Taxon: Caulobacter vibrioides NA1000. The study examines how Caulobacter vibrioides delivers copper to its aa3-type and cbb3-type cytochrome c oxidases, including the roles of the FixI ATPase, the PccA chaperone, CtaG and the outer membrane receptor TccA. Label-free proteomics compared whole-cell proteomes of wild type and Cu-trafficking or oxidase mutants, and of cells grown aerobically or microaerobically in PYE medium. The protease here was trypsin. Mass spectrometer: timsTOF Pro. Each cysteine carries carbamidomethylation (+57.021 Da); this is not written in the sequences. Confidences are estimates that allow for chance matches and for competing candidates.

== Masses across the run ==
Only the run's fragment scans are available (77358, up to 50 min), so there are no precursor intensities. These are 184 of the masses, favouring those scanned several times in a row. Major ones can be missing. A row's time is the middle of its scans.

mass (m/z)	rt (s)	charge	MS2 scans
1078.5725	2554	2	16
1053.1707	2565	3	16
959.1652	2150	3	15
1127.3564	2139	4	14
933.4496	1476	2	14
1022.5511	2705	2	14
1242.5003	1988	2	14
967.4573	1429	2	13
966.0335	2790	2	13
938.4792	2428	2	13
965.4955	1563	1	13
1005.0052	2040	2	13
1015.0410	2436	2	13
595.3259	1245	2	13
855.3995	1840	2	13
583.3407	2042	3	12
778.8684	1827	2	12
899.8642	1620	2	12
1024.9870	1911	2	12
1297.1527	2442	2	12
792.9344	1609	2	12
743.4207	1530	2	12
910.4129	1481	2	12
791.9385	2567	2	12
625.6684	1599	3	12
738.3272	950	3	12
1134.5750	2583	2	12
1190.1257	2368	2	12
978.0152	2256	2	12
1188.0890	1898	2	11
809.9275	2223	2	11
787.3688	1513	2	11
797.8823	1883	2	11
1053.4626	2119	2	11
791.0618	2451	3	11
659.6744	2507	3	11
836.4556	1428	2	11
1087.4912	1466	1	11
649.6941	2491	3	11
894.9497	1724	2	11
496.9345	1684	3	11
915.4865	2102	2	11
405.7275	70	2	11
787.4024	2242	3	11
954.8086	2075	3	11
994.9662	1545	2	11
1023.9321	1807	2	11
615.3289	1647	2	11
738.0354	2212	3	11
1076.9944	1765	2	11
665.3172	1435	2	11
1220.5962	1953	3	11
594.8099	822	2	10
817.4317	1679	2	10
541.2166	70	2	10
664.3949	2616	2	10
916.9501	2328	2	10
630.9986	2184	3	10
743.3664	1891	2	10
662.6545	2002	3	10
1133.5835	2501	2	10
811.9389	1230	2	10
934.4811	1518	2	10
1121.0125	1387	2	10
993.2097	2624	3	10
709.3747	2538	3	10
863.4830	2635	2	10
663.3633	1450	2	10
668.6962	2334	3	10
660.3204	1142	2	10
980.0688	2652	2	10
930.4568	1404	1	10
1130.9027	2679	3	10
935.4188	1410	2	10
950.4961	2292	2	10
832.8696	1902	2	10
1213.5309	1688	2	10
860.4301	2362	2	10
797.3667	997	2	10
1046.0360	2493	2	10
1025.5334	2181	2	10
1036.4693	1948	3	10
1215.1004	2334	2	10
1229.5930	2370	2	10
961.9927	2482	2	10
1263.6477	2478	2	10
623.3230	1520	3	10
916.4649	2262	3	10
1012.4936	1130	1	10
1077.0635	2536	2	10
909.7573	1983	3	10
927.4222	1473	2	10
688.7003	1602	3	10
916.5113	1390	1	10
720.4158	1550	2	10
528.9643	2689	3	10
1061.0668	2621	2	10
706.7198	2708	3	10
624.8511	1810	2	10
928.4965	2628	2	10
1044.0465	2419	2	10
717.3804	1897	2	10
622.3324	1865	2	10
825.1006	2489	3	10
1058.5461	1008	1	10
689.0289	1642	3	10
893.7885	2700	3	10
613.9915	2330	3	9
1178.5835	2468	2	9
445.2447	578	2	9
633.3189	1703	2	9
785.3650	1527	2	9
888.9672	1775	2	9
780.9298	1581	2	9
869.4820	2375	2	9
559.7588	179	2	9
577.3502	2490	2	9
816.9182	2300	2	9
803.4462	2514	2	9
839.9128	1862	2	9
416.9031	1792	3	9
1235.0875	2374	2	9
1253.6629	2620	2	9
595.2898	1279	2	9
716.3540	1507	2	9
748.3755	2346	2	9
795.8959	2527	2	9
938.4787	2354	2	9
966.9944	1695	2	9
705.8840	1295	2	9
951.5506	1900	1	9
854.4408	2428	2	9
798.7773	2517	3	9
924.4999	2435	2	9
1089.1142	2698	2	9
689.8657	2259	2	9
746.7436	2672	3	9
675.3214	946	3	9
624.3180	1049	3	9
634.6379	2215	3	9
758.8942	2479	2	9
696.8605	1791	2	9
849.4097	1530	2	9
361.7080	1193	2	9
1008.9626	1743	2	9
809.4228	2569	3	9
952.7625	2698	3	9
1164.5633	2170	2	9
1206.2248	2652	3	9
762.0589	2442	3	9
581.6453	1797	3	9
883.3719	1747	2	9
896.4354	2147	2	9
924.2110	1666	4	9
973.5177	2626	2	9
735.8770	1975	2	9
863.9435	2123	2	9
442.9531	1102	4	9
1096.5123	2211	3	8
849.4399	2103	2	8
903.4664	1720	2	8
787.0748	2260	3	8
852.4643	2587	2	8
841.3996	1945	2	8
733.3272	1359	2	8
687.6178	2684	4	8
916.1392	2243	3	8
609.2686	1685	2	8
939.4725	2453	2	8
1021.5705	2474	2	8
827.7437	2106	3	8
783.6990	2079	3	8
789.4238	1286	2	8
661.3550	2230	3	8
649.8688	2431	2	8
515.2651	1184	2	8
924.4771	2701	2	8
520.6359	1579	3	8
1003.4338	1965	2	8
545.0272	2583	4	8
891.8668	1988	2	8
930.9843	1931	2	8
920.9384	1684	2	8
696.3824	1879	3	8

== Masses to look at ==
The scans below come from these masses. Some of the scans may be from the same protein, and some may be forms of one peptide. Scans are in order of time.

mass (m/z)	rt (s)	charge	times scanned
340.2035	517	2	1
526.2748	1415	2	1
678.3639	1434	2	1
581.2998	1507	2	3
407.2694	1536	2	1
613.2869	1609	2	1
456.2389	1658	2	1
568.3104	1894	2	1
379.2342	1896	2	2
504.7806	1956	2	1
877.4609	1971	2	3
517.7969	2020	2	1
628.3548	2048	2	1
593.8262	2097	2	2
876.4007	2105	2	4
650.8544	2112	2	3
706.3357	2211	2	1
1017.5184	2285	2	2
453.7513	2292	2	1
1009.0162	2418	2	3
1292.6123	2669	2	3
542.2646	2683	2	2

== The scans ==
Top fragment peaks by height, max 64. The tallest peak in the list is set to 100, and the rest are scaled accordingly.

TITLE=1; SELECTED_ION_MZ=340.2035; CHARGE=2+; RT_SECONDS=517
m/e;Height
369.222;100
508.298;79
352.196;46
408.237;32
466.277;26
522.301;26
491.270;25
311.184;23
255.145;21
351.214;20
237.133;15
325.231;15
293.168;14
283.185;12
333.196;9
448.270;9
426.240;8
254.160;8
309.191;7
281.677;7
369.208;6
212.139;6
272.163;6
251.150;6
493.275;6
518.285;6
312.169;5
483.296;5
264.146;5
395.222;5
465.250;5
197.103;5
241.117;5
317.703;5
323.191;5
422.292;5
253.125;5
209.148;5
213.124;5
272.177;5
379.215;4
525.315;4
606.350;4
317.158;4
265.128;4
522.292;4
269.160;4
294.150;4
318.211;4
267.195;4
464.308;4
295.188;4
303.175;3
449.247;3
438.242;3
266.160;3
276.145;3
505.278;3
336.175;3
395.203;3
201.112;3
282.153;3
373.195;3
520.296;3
Peaks accounted for: none made
Interpretation: no reliable match

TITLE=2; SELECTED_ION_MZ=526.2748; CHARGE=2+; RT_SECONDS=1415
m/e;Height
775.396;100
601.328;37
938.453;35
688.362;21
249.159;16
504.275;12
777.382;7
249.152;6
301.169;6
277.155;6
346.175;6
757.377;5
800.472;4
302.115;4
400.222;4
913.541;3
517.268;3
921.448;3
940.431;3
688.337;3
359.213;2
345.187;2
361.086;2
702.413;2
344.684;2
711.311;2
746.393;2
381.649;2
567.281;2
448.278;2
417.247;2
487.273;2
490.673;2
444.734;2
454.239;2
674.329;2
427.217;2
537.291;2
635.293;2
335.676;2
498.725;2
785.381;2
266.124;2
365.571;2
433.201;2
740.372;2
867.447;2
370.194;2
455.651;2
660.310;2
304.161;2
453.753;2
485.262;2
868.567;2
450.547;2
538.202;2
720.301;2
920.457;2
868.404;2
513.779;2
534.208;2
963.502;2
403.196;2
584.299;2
Peaks accounted for: 304.161 = y2 +ER | 417.247 = y3 +I | 504.275 = y4 +S | 601.328 = y5 +P | 301.169 = y5 2+ | 688.362 = y6 +S | 344.684 = y6 2+ | 775.396 = y7 +S | 938.453 = y8 +Y | 277.155 = b2 +LY | 635.293 = b6 | 400.222 = y3-NH3 | 584.299 = y5-NH3 | 335.676 = y6-H2O 2+ | 757.377 = y7-H2O | 920.457 = y8-H2O | 346.175 = b3-H2O | 433.201 = b4-H2O | 249.159 = a2 | 517.268 = precursor-H2O 2+ | 427.217 = int. PSIE
Interpretation: LYSSPSIER
Confidence: 99%
Protein: histidine kinase (CCNA_02587, A0A0H3CAX2)

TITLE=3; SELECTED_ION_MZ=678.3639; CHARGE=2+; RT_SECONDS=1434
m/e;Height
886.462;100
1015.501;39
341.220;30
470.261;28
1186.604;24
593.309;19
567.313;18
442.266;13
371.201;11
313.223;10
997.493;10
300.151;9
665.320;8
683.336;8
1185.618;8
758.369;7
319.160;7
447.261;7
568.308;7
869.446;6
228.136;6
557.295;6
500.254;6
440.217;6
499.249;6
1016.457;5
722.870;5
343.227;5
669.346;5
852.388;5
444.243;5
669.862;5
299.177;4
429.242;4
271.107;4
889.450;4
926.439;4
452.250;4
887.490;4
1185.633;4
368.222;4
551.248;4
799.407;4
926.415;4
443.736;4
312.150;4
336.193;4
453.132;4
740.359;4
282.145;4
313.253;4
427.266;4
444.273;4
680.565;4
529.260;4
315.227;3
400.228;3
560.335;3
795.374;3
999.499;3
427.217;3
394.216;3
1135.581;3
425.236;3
Peaks accounted for: 319.160 = y3 +DGK | 447.261 = y4 +K | 560.335 = y5 +L | 886.462 = y9 | 443.736 = y9 2+ | 1015.501 = y10 +E | 1185.618 = y12 +GL | 593.309 = y12 2+ | 228.136 = b3 +AVG | 341.220 = b4 +L | 470.261 = b5 +E | 567.313 = b6 +P | 429.242 = y4-H2O | 869.446 = y9-NH3 | 997.493 = y10-H2O | 499.249 = y10-H2O 2+ | 452.250 = b5-H2O | 1135.581 = b12-NH3 | 313.223 = a4 | 442.266 = a5 | 669.346 = precursor-H2O 2+ | 440.217 = int. PGGDL | 568.308 = int. PGGDLK
Interpretation: AVGLEPGGDLKDGK
Confidence: 99%
Protein: M28-family zinc peptidase (CCNA_03205, A0A0H3CE84)

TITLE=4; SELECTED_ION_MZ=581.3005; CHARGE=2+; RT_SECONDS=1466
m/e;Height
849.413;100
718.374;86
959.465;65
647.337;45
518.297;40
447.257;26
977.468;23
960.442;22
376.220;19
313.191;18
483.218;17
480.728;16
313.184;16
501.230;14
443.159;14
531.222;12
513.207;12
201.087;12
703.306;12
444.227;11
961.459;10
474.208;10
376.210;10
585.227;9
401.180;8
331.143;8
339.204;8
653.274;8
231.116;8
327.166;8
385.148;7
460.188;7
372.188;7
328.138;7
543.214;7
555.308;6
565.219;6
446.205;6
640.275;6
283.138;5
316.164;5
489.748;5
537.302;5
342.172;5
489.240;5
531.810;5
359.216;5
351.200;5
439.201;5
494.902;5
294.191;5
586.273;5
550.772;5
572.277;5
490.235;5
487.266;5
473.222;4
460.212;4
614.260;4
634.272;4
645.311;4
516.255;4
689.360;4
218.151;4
Peaks accounted for: 218.151 = y2 +AK | 376.220 = y4 +SA | 447.257 = y5 +A | 518.297 = y6 +A | 647.337 = y7 +E | 718.374 = y8 +A | 849.413 = y9 +M | 977.468 = y10 +Q | 489.240 = y10 2+ | 313.184 = b3 +ALQ | 444.227 = b4 +M | 959.465 = y10-H2O | 960.442 = y10-NH3 | 480.728 = y10-NH3 2+ | 201.087 = int. AE | 331.143 = int. QMA | 460.188 = int. QMAE
Interpretation: ALQMAEAASAAK
Confidence: 99%
Protein: histidine kinase (CCNA_02587, A0A0H3CAX2)

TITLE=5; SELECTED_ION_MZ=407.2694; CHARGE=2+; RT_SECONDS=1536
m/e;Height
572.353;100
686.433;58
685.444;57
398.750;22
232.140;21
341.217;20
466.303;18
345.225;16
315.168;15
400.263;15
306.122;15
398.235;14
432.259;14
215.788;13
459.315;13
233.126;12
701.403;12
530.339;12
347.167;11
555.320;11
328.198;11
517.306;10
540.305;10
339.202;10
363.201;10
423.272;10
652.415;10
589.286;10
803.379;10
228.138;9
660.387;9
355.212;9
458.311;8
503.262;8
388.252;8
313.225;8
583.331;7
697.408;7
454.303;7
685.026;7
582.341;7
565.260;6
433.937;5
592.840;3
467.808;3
Peaks accounted for: 232.140 = y2 +GR | 345.225 = y3 +L | 458.311 = y4 +L | 572.353 = y5 +N | 685.444 = y6 +I | 328.198 = y3-NH3 | 555.320 = y5-NH3 | 339.202 = b3-NH3 | 398.750 = precursor-NH3 2+ | 341.217 = int. INL | 454.303 = int. INLL
Interpretation: KINLLGR
Confidence: 99%
Protein: TonB-dependent receptor (CCNA_01203, A0A0H3C6R8)

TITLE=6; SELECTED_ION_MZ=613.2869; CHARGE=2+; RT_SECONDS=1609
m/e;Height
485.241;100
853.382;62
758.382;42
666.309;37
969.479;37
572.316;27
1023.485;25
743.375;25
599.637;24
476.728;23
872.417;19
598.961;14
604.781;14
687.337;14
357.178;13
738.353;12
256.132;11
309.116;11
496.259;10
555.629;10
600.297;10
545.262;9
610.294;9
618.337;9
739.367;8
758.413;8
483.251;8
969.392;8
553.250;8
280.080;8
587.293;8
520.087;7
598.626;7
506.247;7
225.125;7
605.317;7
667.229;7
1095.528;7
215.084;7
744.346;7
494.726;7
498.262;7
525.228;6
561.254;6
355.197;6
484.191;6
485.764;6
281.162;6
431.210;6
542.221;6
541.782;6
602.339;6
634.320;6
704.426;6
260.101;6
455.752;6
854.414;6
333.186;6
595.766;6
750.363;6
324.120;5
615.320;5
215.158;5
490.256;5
Peaks accounted for: 333.186 = y3 +TGR | 610.294 = y5 +NY | 738.353 = y7 +AG | 853.382 = y8 +D | 1023.485 = y10 +GL
Interpretation: MAGLDAGNYTGR
Confidence: 99%
Protein: M23 family peptidoglycan-specific endopeptidase LdpA (ldpA, A0A0H3C7T9)

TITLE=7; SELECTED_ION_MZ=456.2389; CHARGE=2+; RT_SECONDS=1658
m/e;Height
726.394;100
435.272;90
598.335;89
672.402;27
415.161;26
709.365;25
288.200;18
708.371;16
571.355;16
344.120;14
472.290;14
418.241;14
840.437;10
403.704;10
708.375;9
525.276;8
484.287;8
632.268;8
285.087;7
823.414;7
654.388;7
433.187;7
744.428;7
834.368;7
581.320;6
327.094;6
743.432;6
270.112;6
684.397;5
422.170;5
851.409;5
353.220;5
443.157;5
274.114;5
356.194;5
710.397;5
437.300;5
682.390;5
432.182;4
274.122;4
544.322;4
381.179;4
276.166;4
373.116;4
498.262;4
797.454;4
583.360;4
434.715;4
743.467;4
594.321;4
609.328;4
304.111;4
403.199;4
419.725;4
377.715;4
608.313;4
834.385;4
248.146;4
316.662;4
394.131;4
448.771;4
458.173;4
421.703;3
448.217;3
Peaks accounted for: 288.200 = y2 +LR | 435.272 = y3 +F | 598.335 = y4 +Y | 726.394 = y5 +Q | 840.437 = y6 +N | 418.241 = y3-NH3 | 709.365 = y5-NH3 | 823.414 = y6-NH3
Interpretation: ANQYFLR
Confidence: 99%
Protein: TonB-dependent receptor (CCNA_01203, A0A0H3C6R8)

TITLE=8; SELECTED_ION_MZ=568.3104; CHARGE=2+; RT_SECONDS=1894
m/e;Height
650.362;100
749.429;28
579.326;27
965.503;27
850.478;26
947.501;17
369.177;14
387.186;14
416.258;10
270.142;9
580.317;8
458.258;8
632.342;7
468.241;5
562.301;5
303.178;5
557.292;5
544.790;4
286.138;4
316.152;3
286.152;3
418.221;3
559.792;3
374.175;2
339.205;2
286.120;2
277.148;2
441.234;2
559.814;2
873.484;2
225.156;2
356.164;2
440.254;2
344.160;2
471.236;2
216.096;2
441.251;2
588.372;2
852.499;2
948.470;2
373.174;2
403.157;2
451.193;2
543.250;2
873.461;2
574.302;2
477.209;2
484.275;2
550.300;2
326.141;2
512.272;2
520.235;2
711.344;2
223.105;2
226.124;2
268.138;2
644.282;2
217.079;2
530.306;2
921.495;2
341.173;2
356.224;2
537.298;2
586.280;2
Peaks accounted for: 303.178 = y2 +QR | 416.258 = y3 +I | 579.326 = y4 +Y | 650.362 = y5 +A | 749.429 = y6 +V | 850.478 = y7 +T | 965.503 = y8 +D | 286.138 = b3 +GLD | 387.186 = b4 +T | 557.292 = b6 +VA | 286.152 = y2-NH3 | 562.301 = y4-NH3 | 947.501 = y8-H2O | 948.470 = y8-NH3 | 369.177 = b4-H2O | 468.241 = b5-H2O | 559.792 = precursor-NH3 2+ | 316.152 = int. DTV
Interpretation: GLDTVAYIQR
Confidence: 99%
Protein: TonB-dependent receptor (CCNA_01203, A0A0H3C6R8)

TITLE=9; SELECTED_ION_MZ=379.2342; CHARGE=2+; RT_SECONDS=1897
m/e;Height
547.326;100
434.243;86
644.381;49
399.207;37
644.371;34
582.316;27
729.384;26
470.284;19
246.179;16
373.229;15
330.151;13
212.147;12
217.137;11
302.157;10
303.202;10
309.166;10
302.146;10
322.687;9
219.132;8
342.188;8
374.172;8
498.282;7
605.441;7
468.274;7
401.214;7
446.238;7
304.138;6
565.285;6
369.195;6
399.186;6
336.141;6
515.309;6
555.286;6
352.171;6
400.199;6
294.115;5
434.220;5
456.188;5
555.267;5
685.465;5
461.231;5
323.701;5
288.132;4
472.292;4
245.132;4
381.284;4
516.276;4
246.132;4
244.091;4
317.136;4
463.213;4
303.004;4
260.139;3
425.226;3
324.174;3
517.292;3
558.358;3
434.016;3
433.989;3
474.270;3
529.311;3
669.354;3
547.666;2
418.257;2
Peaks accounted for: 246.179 = y2 +VK | 303.202 = y3 +G | 434.243 = y4 +M | 547.326 = y5 +L | 644.381 = y6 +P | 322.687 = y6 2+ | 399.207 = int. PLMG
Interpretation: IPLMGVK
Confidence: 99%
Protein: Bacterial ceramide synthase (bcerS, A0A0H3C8X0)

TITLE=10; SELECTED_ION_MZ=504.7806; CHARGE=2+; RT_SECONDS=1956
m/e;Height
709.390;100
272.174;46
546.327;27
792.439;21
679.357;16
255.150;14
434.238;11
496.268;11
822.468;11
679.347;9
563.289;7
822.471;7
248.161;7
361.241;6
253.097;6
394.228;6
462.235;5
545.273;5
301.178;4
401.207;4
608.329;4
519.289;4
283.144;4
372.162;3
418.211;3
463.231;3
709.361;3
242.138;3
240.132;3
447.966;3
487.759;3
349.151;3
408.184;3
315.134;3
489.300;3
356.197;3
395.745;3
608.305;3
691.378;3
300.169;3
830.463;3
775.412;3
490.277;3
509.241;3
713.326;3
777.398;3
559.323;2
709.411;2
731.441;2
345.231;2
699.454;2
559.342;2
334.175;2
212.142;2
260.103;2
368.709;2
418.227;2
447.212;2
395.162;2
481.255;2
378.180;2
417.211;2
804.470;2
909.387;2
Peaks accounted for: 248.161 = y2 +TK | 361.241 = y3 +I | 489.300 = y5 +GA | 546.327 = y6 +G | 709.390 = y7 +Y | 822.471 = y8 +I | 300.169 = b2 +WI | 463.231 = b3 +Y | 691.378 = y7-H2O | 804.470 = y8-H2O | 272.174 = a2 | 496.268 = precursor-NH3 2+ | 334.175 = int. IYG | 349.151 = int. YGGA
Interpretation: WIYGGAITK
Confidence: 99%
Protein: TonB-dependent receptor (CCNA_01203, A0A0H3C6R8)

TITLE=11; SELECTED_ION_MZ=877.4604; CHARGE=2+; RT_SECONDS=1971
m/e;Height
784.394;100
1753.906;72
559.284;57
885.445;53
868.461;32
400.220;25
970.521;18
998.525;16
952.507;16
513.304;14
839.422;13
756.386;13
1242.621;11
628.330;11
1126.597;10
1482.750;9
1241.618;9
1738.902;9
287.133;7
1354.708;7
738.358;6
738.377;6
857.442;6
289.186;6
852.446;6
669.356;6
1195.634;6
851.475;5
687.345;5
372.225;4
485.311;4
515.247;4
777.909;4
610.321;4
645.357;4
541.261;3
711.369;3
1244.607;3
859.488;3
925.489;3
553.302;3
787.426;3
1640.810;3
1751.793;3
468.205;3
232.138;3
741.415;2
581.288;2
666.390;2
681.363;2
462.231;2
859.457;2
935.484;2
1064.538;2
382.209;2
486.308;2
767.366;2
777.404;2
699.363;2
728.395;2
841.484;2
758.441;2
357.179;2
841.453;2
Peaks accounted for: 232.138 = y2 +GR | 462.231 = y4 +TE | 559.284 = y5 +P | 687.345 = y6 +Q | 784.394 = y7 +P | 885.445 = y8 +T | 998.525 = y9 +L | 1126.597 = y10 +Q | 1241.618 = y11 +D | 1354.708 = y12 +I | 1482.750 = y13 +Q | 777.404 = y14 2+ +A | 1640.810 = y15 +S | 400.220 = b4 | 513.304 = b5 +I | 628.330 = b6 +D | 756.386 = b7 +Q | 970.521 = b9 +LT | 1195.634 = b11 +PQ | 767.366 = y7-NH3 | 382.209 = b4-H2O | 610.321 = b6-H2O | 738.377 = b7-H2O | 851.475 = b8-H2O | 852.446 = b8-NH3 | 952.507 = b9-H2O | 372.225 = a4 | 485.311 = a5 | 728.395 = a7 | 868.461 = precursor-H2O 2+ | 1753.906 = precursor | 287.133 = int. SAQ | 357.179 = int. QID | 777.909 = y14 2+ 13C | 1242.621 = y11 13C
Interpretation: ISAQIDQLTPQPTEGR
Confidence: 99%
Protein: Bacterial ceramide synthase (bcerS, A0A0H3C8X0)

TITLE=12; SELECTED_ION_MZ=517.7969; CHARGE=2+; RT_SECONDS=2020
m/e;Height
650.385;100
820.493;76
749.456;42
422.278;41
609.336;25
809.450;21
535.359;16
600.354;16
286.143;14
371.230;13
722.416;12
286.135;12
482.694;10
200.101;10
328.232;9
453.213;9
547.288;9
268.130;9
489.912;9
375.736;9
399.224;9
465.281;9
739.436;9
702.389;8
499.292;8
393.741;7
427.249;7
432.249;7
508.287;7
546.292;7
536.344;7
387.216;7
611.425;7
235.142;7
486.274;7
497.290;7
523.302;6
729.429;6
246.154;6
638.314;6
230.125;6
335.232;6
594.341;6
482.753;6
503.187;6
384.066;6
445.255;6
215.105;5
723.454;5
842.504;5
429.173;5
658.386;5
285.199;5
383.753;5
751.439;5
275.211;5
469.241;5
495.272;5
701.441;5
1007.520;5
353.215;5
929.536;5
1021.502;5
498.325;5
Peaks accounted for: 275.211 = y2 +KK | 422.278 = y3 +F | 535.359 = y4 +L | 650.385 = y5 +D | 749.456 = y6 +V | 820.493 = y7 +A | 215.105 = b2 +DV | 286.143 = b3 +A | 268.130 = b3-H2O | 399.224 = int. AVDL
Interpretation: DVAVDLFKK
Confidence: 99%
Protein: M28-family zinc peptidase (CCNA_03205, A0A0H3CE84)

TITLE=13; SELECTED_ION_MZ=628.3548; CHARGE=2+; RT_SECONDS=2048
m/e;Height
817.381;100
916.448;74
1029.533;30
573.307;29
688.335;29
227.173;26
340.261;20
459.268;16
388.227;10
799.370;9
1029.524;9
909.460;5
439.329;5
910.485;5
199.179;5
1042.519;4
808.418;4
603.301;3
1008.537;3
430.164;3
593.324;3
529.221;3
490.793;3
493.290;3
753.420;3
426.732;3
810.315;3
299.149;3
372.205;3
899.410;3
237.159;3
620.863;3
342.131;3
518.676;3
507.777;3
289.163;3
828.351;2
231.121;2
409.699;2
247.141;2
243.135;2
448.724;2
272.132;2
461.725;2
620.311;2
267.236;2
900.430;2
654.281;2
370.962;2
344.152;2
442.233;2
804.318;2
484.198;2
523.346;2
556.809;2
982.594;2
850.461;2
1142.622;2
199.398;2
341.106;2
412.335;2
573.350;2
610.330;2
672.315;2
Peaks accounted for: 289.163 = y2 +NR | 388.227 = y3 +V | 459.268 = y4 +A | 573.307 = y5 +N | 688.335 = y6 +D | 817.381 = y7 +E | 916.448 = y8 +V | 1029.533 = y9 +L | 1142.622 = y10 +L | 227.173 = b2 +LL | 340.261 = b3 +L | 439.329 = b4 +V | 272.132 = y2-NH3 | 442.233 = y4-NH3 | 799.370 = y7-H2O | 899.410 = y8-NH3 | 850.461 = b8-H2O | 199.179 = a2
Interpretation: LLLVEDNAVNR
Confidence: 99%
Protein: histidine kinase (CCNA_02587, A0A0H3CAX2)

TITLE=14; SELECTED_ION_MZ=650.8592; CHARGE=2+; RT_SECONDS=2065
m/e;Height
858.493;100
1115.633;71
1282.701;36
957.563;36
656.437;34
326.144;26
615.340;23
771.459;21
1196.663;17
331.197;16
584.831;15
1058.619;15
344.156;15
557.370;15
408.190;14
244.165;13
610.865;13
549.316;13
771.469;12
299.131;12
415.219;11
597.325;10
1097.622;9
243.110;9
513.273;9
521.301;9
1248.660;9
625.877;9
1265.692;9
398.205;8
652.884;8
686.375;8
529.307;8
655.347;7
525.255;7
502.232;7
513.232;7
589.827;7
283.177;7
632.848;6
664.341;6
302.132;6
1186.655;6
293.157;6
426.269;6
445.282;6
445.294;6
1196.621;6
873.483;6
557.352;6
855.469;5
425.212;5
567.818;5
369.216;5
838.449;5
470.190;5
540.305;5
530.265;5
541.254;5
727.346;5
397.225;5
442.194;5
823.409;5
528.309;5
Peaks accounted for: 244.165 = y2 +PK | 331.197 = y3 +S | 557.370 = y5 +LL | 656.437 = y6 +V | 771.459 = y7 +D | 858.493 = y8 +S | 957.563 = y9 +V | 1058.619 = y10 +T | 1115.633 = y11 +G | 1186.655 = y12 +A | 243.110 = b3 +NAG | 344.156 = b4 +T | 530.265 = b6 +VS | 426.269 = y4-H2O | 521.301 = y10-NH3 2+ | 1097.622 = y11-H2O | 549.316 = y11-H2O 2+ | 584.831 = y12-H2O 2+ | 326.144 = b4-H2O | 425.212 = b5-H2O | 513.232 = b6-NH3 | 415.219 = int. SDVL
Interpretation: NAGTVSDVLLSPK
Confidence: 99%
Protein: TonB-dependent receptor (CCNA_01203, A0A0H3C6R8)

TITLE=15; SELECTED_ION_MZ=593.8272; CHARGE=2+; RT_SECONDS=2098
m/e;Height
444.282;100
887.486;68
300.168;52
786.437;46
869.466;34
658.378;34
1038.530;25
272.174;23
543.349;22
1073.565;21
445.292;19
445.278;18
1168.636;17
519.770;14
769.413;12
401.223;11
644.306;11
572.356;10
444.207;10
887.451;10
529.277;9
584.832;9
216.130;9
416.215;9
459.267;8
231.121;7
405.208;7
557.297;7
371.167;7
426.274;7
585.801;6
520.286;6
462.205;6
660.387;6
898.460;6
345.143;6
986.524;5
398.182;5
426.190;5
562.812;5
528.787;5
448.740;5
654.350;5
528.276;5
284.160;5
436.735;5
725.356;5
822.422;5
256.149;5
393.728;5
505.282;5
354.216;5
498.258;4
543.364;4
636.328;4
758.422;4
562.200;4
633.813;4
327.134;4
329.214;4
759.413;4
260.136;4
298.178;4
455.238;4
Peaks accounted for: 444.282 = y4 | 543.349 = y5 +V | 658.378 = y6 +D | 786.437 = y7 +Q | 887.486 = y8 +T | 1073.565 = y9 +W | 300.168 = b2 +LW | 401.223 = b3 +T | 529.277 = b4 +Q | 644.306 = b5 +D | 426.274 = y4-H2O | 769.413 = y7-NH3 | 869.466 = y8-H2O | 528.276 = y9-H2O 2+ | 725.356 = b6-H2O | 822.422 = b7-H2O | 298.178 = int. PLS | 345.143 = int. TQD | 444.207 = int. TQDV
Interpretation: LWTQDVPLSK
Confidence: 99%
Protein: M28-family zinc peptidase (CCNA_03205, A0A0H3CE84)

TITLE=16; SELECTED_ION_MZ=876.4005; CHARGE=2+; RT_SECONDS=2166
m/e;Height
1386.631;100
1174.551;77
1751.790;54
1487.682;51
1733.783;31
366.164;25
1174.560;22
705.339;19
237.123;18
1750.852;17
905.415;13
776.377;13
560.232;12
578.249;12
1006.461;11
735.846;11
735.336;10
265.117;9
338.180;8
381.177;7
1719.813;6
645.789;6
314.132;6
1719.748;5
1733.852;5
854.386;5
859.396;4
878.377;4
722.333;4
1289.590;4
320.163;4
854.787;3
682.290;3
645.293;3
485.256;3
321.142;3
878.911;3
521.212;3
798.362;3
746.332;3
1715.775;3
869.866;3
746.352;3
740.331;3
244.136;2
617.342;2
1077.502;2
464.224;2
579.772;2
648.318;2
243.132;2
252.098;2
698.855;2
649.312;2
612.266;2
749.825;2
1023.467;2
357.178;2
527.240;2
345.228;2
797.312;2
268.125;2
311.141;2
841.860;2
Peaks accounted for: 338.180 = y2 +YR | 485.256 = y3 +F | 648.318 = y4 +Y | 705.339 = y5 +G | 776.377 = y6 +A | 905.415 = y7 +E | 1006.461 = y8 +T | 1077.502 = y9 +A | 1174.551 = y10 +P | 1289.590 = y11 +D | 645.293 = y11 2+ | 1386.631 = y12 +P | 1487.682 = y13 +T | 265.117 = b2 +TY | 366.164 = b3 +T | 578.249 = b5 +PD | 746.332 = b7 +PA | 735.336 = y13-H2O 2+ | 560.232 = b5-H2O | 237.123 = a2 | 1751.790 = precursor | 311.141 = int. YF | 314.132 = int. TPD | 381.177 = int. PDPA
Interpretation: TYTPDPATEAGYFYR
Confidence: 99%
Protein: M28-family zinc peptidase (CCNA_03205, A0A0H3CE84)

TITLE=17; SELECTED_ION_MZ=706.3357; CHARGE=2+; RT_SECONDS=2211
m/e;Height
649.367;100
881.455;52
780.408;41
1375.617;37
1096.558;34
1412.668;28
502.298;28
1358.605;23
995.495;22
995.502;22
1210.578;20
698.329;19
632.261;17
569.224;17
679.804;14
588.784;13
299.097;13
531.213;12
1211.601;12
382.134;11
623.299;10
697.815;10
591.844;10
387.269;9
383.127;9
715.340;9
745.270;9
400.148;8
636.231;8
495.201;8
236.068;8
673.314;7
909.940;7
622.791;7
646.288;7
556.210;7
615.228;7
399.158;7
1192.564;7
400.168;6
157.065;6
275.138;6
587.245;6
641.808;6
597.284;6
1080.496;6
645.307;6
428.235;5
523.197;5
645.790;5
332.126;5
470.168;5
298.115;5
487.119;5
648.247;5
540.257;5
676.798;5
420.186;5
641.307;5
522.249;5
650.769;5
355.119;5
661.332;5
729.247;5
Peaks accounted for: 387.269 = y3 +IVR | 502.298 = y4 +D | 649.367 = y5 +F | 780.408 = y6 +M | 881.455 = y7 +T | 995.495 = y8 +N | 1096.558 = y9 +T | 1210.578 = y10 +N | 531.213 = b5 | 632.261 = b6 +T | 540.257 = y9-NH3 2+ | 1192.564 = y10-H2O | 597.284 = y10-NH3 2+ | 298.115 = b3-H2O | 299.097 = b3-NH3 | 399.158 = b4-H2O | 400.148 = b4-NH3 | 615.228 = b6-NH3 | 697.815 = precursor-NH3 2+
Interpretation: NSNTNTMFDIVR
Confidence: 99%
Protein: M28-family zinc peptidase (CCNA_03205, A0A0H3CE84)

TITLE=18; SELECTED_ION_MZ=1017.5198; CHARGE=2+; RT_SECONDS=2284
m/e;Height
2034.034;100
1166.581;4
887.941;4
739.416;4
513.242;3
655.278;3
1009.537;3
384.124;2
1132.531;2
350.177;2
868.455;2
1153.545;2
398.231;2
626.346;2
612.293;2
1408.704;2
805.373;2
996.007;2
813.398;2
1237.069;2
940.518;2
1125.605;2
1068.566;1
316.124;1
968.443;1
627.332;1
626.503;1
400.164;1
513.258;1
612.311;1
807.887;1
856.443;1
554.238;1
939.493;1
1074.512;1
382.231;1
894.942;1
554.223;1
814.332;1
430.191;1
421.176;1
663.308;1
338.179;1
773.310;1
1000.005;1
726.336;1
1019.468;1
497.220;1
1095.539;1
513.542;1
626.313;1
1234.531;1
Peaks accounted for: 1095.539 = y9 | 1166.581 = y10 +A | 1408.704 = y12 +LE | 513.242 = b4 | 739.416 = b6 +LL | 868.455 = b7 +E | 939.493 = b8 +A | 2034.034 = precursor
Interpretation: LFHDLLEAQGYETLQTR
Confidence: 90%
Protein: Response regulator receiver protein DivK (divK, A0A0H3C9D0)

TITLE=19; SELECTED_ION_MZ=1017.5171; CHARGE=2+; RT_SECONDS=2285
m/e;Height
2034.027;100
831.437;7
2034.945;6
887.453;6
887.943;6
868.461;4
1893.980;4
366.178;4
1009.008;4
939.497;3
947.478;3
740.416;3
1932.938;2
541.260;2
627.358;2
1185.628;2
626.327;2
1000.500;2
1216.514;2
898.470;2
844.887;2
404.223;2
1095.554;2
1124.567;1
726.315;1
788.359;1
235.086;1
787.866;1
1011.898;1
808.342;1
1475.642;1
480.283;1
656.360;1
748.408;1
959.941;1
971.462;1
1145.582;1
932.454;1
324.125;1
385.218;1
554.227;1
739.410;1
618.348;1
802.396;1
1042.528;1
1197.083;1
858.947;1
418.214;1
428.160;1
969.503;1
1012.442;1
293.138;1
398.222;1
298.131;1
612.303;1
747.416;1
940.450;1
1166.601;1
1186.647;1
Same precursor as scan 18 and at about the same time. Recurring here: scan 18's b6, b7, b8, y9 and y10.
Peaks accounted for: 404.223 = y3 +QTR | 618.348 = y5 +TL | 1095.554 = y9 | 1166.601 = y10 +A | 887.453 = y15 2+ | 398.222 = b3 +LFH | 626.327 = b5 +DL | 739.410 = b6 +L | 868.461 = b7 +E | 939.497 = b8 +A | 1124.567 = b10 +QG | 1009.008 = precursor-NH3 2+ | 2034.027 = precursor
Interpretation: LFHDLLEAQGYETLQTR
Confidence: 90%
Protein: Response regulator receiver protein DivK (divK, A0A0H3C9D0)

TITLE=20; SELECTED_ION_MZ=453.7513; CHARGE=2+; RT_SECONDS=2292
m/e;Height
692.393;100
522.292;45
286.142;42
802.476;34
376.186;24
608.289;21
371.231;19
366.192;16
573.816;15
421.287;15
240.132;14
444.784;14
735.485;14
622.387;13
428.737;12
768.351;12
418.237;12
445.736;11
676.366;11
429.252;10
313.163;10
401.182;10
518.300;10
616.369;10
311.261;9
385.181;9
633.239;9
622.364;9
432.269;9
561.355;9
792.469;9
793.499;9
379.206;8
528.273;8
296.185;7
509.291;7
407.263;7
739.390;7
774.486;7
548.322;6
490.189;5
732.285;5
Against scan 12, the neutral mass is about 128.09 Da lighter. The peaks in common include that scan's b3. Shifted by that mass: scan 12's y4 to 407.263 (y3 here), y5 to 522.292 (y4 here), y7 to 692.393 (y6 here).
Peaks accounted for: 407.263 = y3 +LFK | 522.292 = y4 +D | 692.393 = y6 +AV | 286.142 = b3 +DVA | 376.186 = int. DLF
Interpretation: DVAVDLFK
Confidence: 98%
Protein: M28-family zinc peptidase (CCNA_03205, A0A0H3CE84)

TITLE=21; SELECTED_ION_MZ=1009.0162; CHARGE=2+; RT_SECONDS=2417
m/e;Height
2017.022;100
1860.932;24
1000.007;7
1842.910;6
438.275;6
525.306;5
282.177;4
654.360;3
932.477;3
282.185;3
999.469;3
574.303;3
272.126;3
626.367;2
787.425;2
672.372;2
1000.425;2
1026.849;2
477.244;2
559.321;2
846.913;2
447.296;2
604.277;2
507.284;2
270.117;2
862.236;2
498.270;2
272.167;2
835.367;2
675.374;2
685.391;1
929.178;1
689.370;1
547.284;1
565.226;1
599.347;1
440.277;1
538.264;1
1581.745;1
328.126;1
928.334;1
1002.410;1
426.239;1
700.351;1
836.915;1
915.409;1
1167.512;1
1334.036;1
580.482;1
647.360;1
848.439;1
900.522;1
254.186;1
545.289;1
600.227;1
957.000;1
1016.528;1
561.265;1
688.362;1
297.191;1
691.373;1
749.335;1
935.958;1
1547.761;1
Peaks accounted for: 559.321 = y7 | 688.362 = y8 +E | 787.425 = y9 +V | 900.522 = y10 +L | 846.913 = y18 2+ | 1860.932 = y20 +PA | 438.275 = b5 | 525.306 = b6 +S | 672.372 = b7 +F | 1842.910 = y20-H2O | 507.284 = b6-H2O | 654.360 = b7-H2O | 1000.007 = precursor-H2O 2+ | 2017.022 = precursor
Interpretation: GVPAISFGSGEDLVEGGVAAGK
Confidence: 90%
Protein: M28-family zinc peptidase (CCNA_03205, A0A0H3CE84)

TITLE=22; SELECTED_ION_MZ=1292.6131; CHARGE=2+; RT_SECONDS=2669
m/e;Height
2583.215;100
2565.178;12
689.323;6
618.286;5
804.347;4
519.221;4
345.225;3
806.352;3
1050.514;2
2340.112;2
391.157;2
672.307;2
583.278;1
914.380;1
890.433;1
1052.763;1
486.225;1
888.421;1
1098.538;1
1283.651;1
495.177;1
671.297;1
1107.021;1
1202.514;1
Peaks accounted for: none made
Interpretation: none found
Part of the spectrum fits: DQFQVADPNGQVFSSFDNEIGLR/2 at m/z 1292.10, with 345.225 = y3 | 519.221 = b4 | 618.286 = b5 | 689.323 = b6 | 804.347 = b7 | 2340.112 = y21

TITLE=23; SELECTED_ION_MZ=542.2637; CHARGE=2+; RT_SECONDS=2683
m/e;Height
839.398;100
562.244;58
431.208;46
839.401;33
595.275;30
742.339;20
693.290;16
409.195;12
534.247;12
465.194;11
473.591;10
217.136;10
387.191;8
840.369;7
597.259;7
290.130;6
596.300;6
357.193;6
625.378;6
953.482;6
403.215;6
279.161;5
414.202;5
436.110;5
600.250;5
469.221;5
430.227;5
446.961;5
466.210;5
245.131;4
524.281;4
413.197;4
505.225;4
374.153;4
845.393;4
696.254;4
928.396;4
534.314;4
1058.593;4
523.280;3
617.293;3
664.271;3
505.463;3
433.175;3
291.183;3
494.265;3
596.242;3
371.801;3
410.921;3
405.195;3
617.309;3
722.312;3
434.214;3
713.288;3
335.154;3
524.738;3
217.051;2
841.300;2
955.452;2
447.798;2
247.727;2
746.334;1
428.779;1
Peaks accounted for: 409.195 = y3 +MMK | 595.275 = y4 +W | 742.339 = y5 +F | 839.398 = y6 +P | 245.131 = b2 +ML | 217.136 = a2 | 431.208 = int. PFW | 465.194 = int. FWM | 596.242 = int. FWMM | 693.290 = int. PFWMM
Interpretation: MLPFWMMK
Confidence: 99%
Protein: Bacterial ceramide synthase (bcerS, A0A0H3C8X0)

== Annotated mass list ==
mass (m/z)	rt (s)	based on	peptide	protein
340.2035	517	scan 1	unknown	-
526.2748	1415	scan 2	LYSSPSIER	histidine kinase (A0A0H3CAX2)
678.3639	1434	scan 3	AVGLEPGGDLKDGK	M28-family zinc peptidase (A0A0H3CE84)
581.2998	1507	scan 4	ALQMAEAASAAK	histidine kinase (A0A0H3CAX2)
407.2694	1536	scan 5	KINLLGR	TonB-dependent receptor (A0A0H3C6R8)
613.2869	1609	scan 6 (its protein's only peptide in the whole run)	MAGLDAGNYTGR	ldpA (rests on one peptide)
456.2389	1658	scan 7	ANQYFLR	TonB-dependent receptor (A0A0H3C6R8)
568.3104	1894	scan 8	GLDTVAYIQR	TonB-dependent receptor (A0A0H3C6R8)
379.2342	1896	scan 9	IPLMGVK	bcerS
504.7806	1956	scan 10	WIYGGAITK	TonB-dependent receptor (A0A0H3C6R8)
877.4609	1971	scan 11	ISAQIDQLTPQPTEGR	bcerS
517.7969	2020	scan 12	DVAVDLFKK	M28-family zinc peptidase (A0A0H3CE84)
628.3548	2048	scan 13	LLLVEDNAVNR	histidine kinase (A0A0H3CAX2)
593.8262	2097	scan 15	LWTQDVPLSK	M28-family zinc peptidase (A0A0H3CE84)
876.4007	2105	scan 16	TYTPDPATEAGYFYR	M28-family zinc peptidase (A0A0H3CE84)
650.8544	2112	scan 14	NAGTVSDVLLSPK	TonB-dependent receptor (A0A0H3C6R8)
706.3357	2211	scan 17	NSNTNTMFDIVR	M28-family zinc peptidase (A0A0H3CE84)
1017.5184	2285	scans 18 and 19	LFHDLLEAQGYETLQTR	divK
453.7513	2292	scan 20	DVAVDLFK	M28-family zinc peptidase (A0A0H3CE84)
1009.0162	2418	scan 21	GVPAISFGSGEDLVEGGVAAGK	M28-family zinc peptidase (A0A0H3CE84)
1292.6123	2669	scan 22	unknown	-
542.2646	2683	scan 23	MLPFWMMK	bcerS

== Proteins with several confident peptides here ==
- Scans 2, 4 and 13: 3 peptides of histidine kinase (CCNA_02587, A0A0H3CAX2). These scans cover residues 125-133, 223-234 and 482-492 of its 605 residues.
- Scans 3, 12, 15, 16, 17, 20 and 21: 7 peptides of M28-family zinc peptidase (CCNA_03205, A0A0H3CE84). These scans cover residues 65-78, 80-89, 221-232, 249-257, 437-451 and 461-482 of its 550 residues.
- Scans 5, 7, 8, 10 and 14: 5 peptides of TonB-dependent receptor (CCNA_01203, A0A0H3C6R8). These scans cover residues 82-88, 208-214, 276-285, 314-322 and 405-417 of its 660 residues.
- Scans 9, 11 and 23: 3 peptides of Bacterial ceramide synthase (bcerS, A0A0H3C8X0). These scans cover residues 78-93, 312-318 and 329-336 of its 384 residues.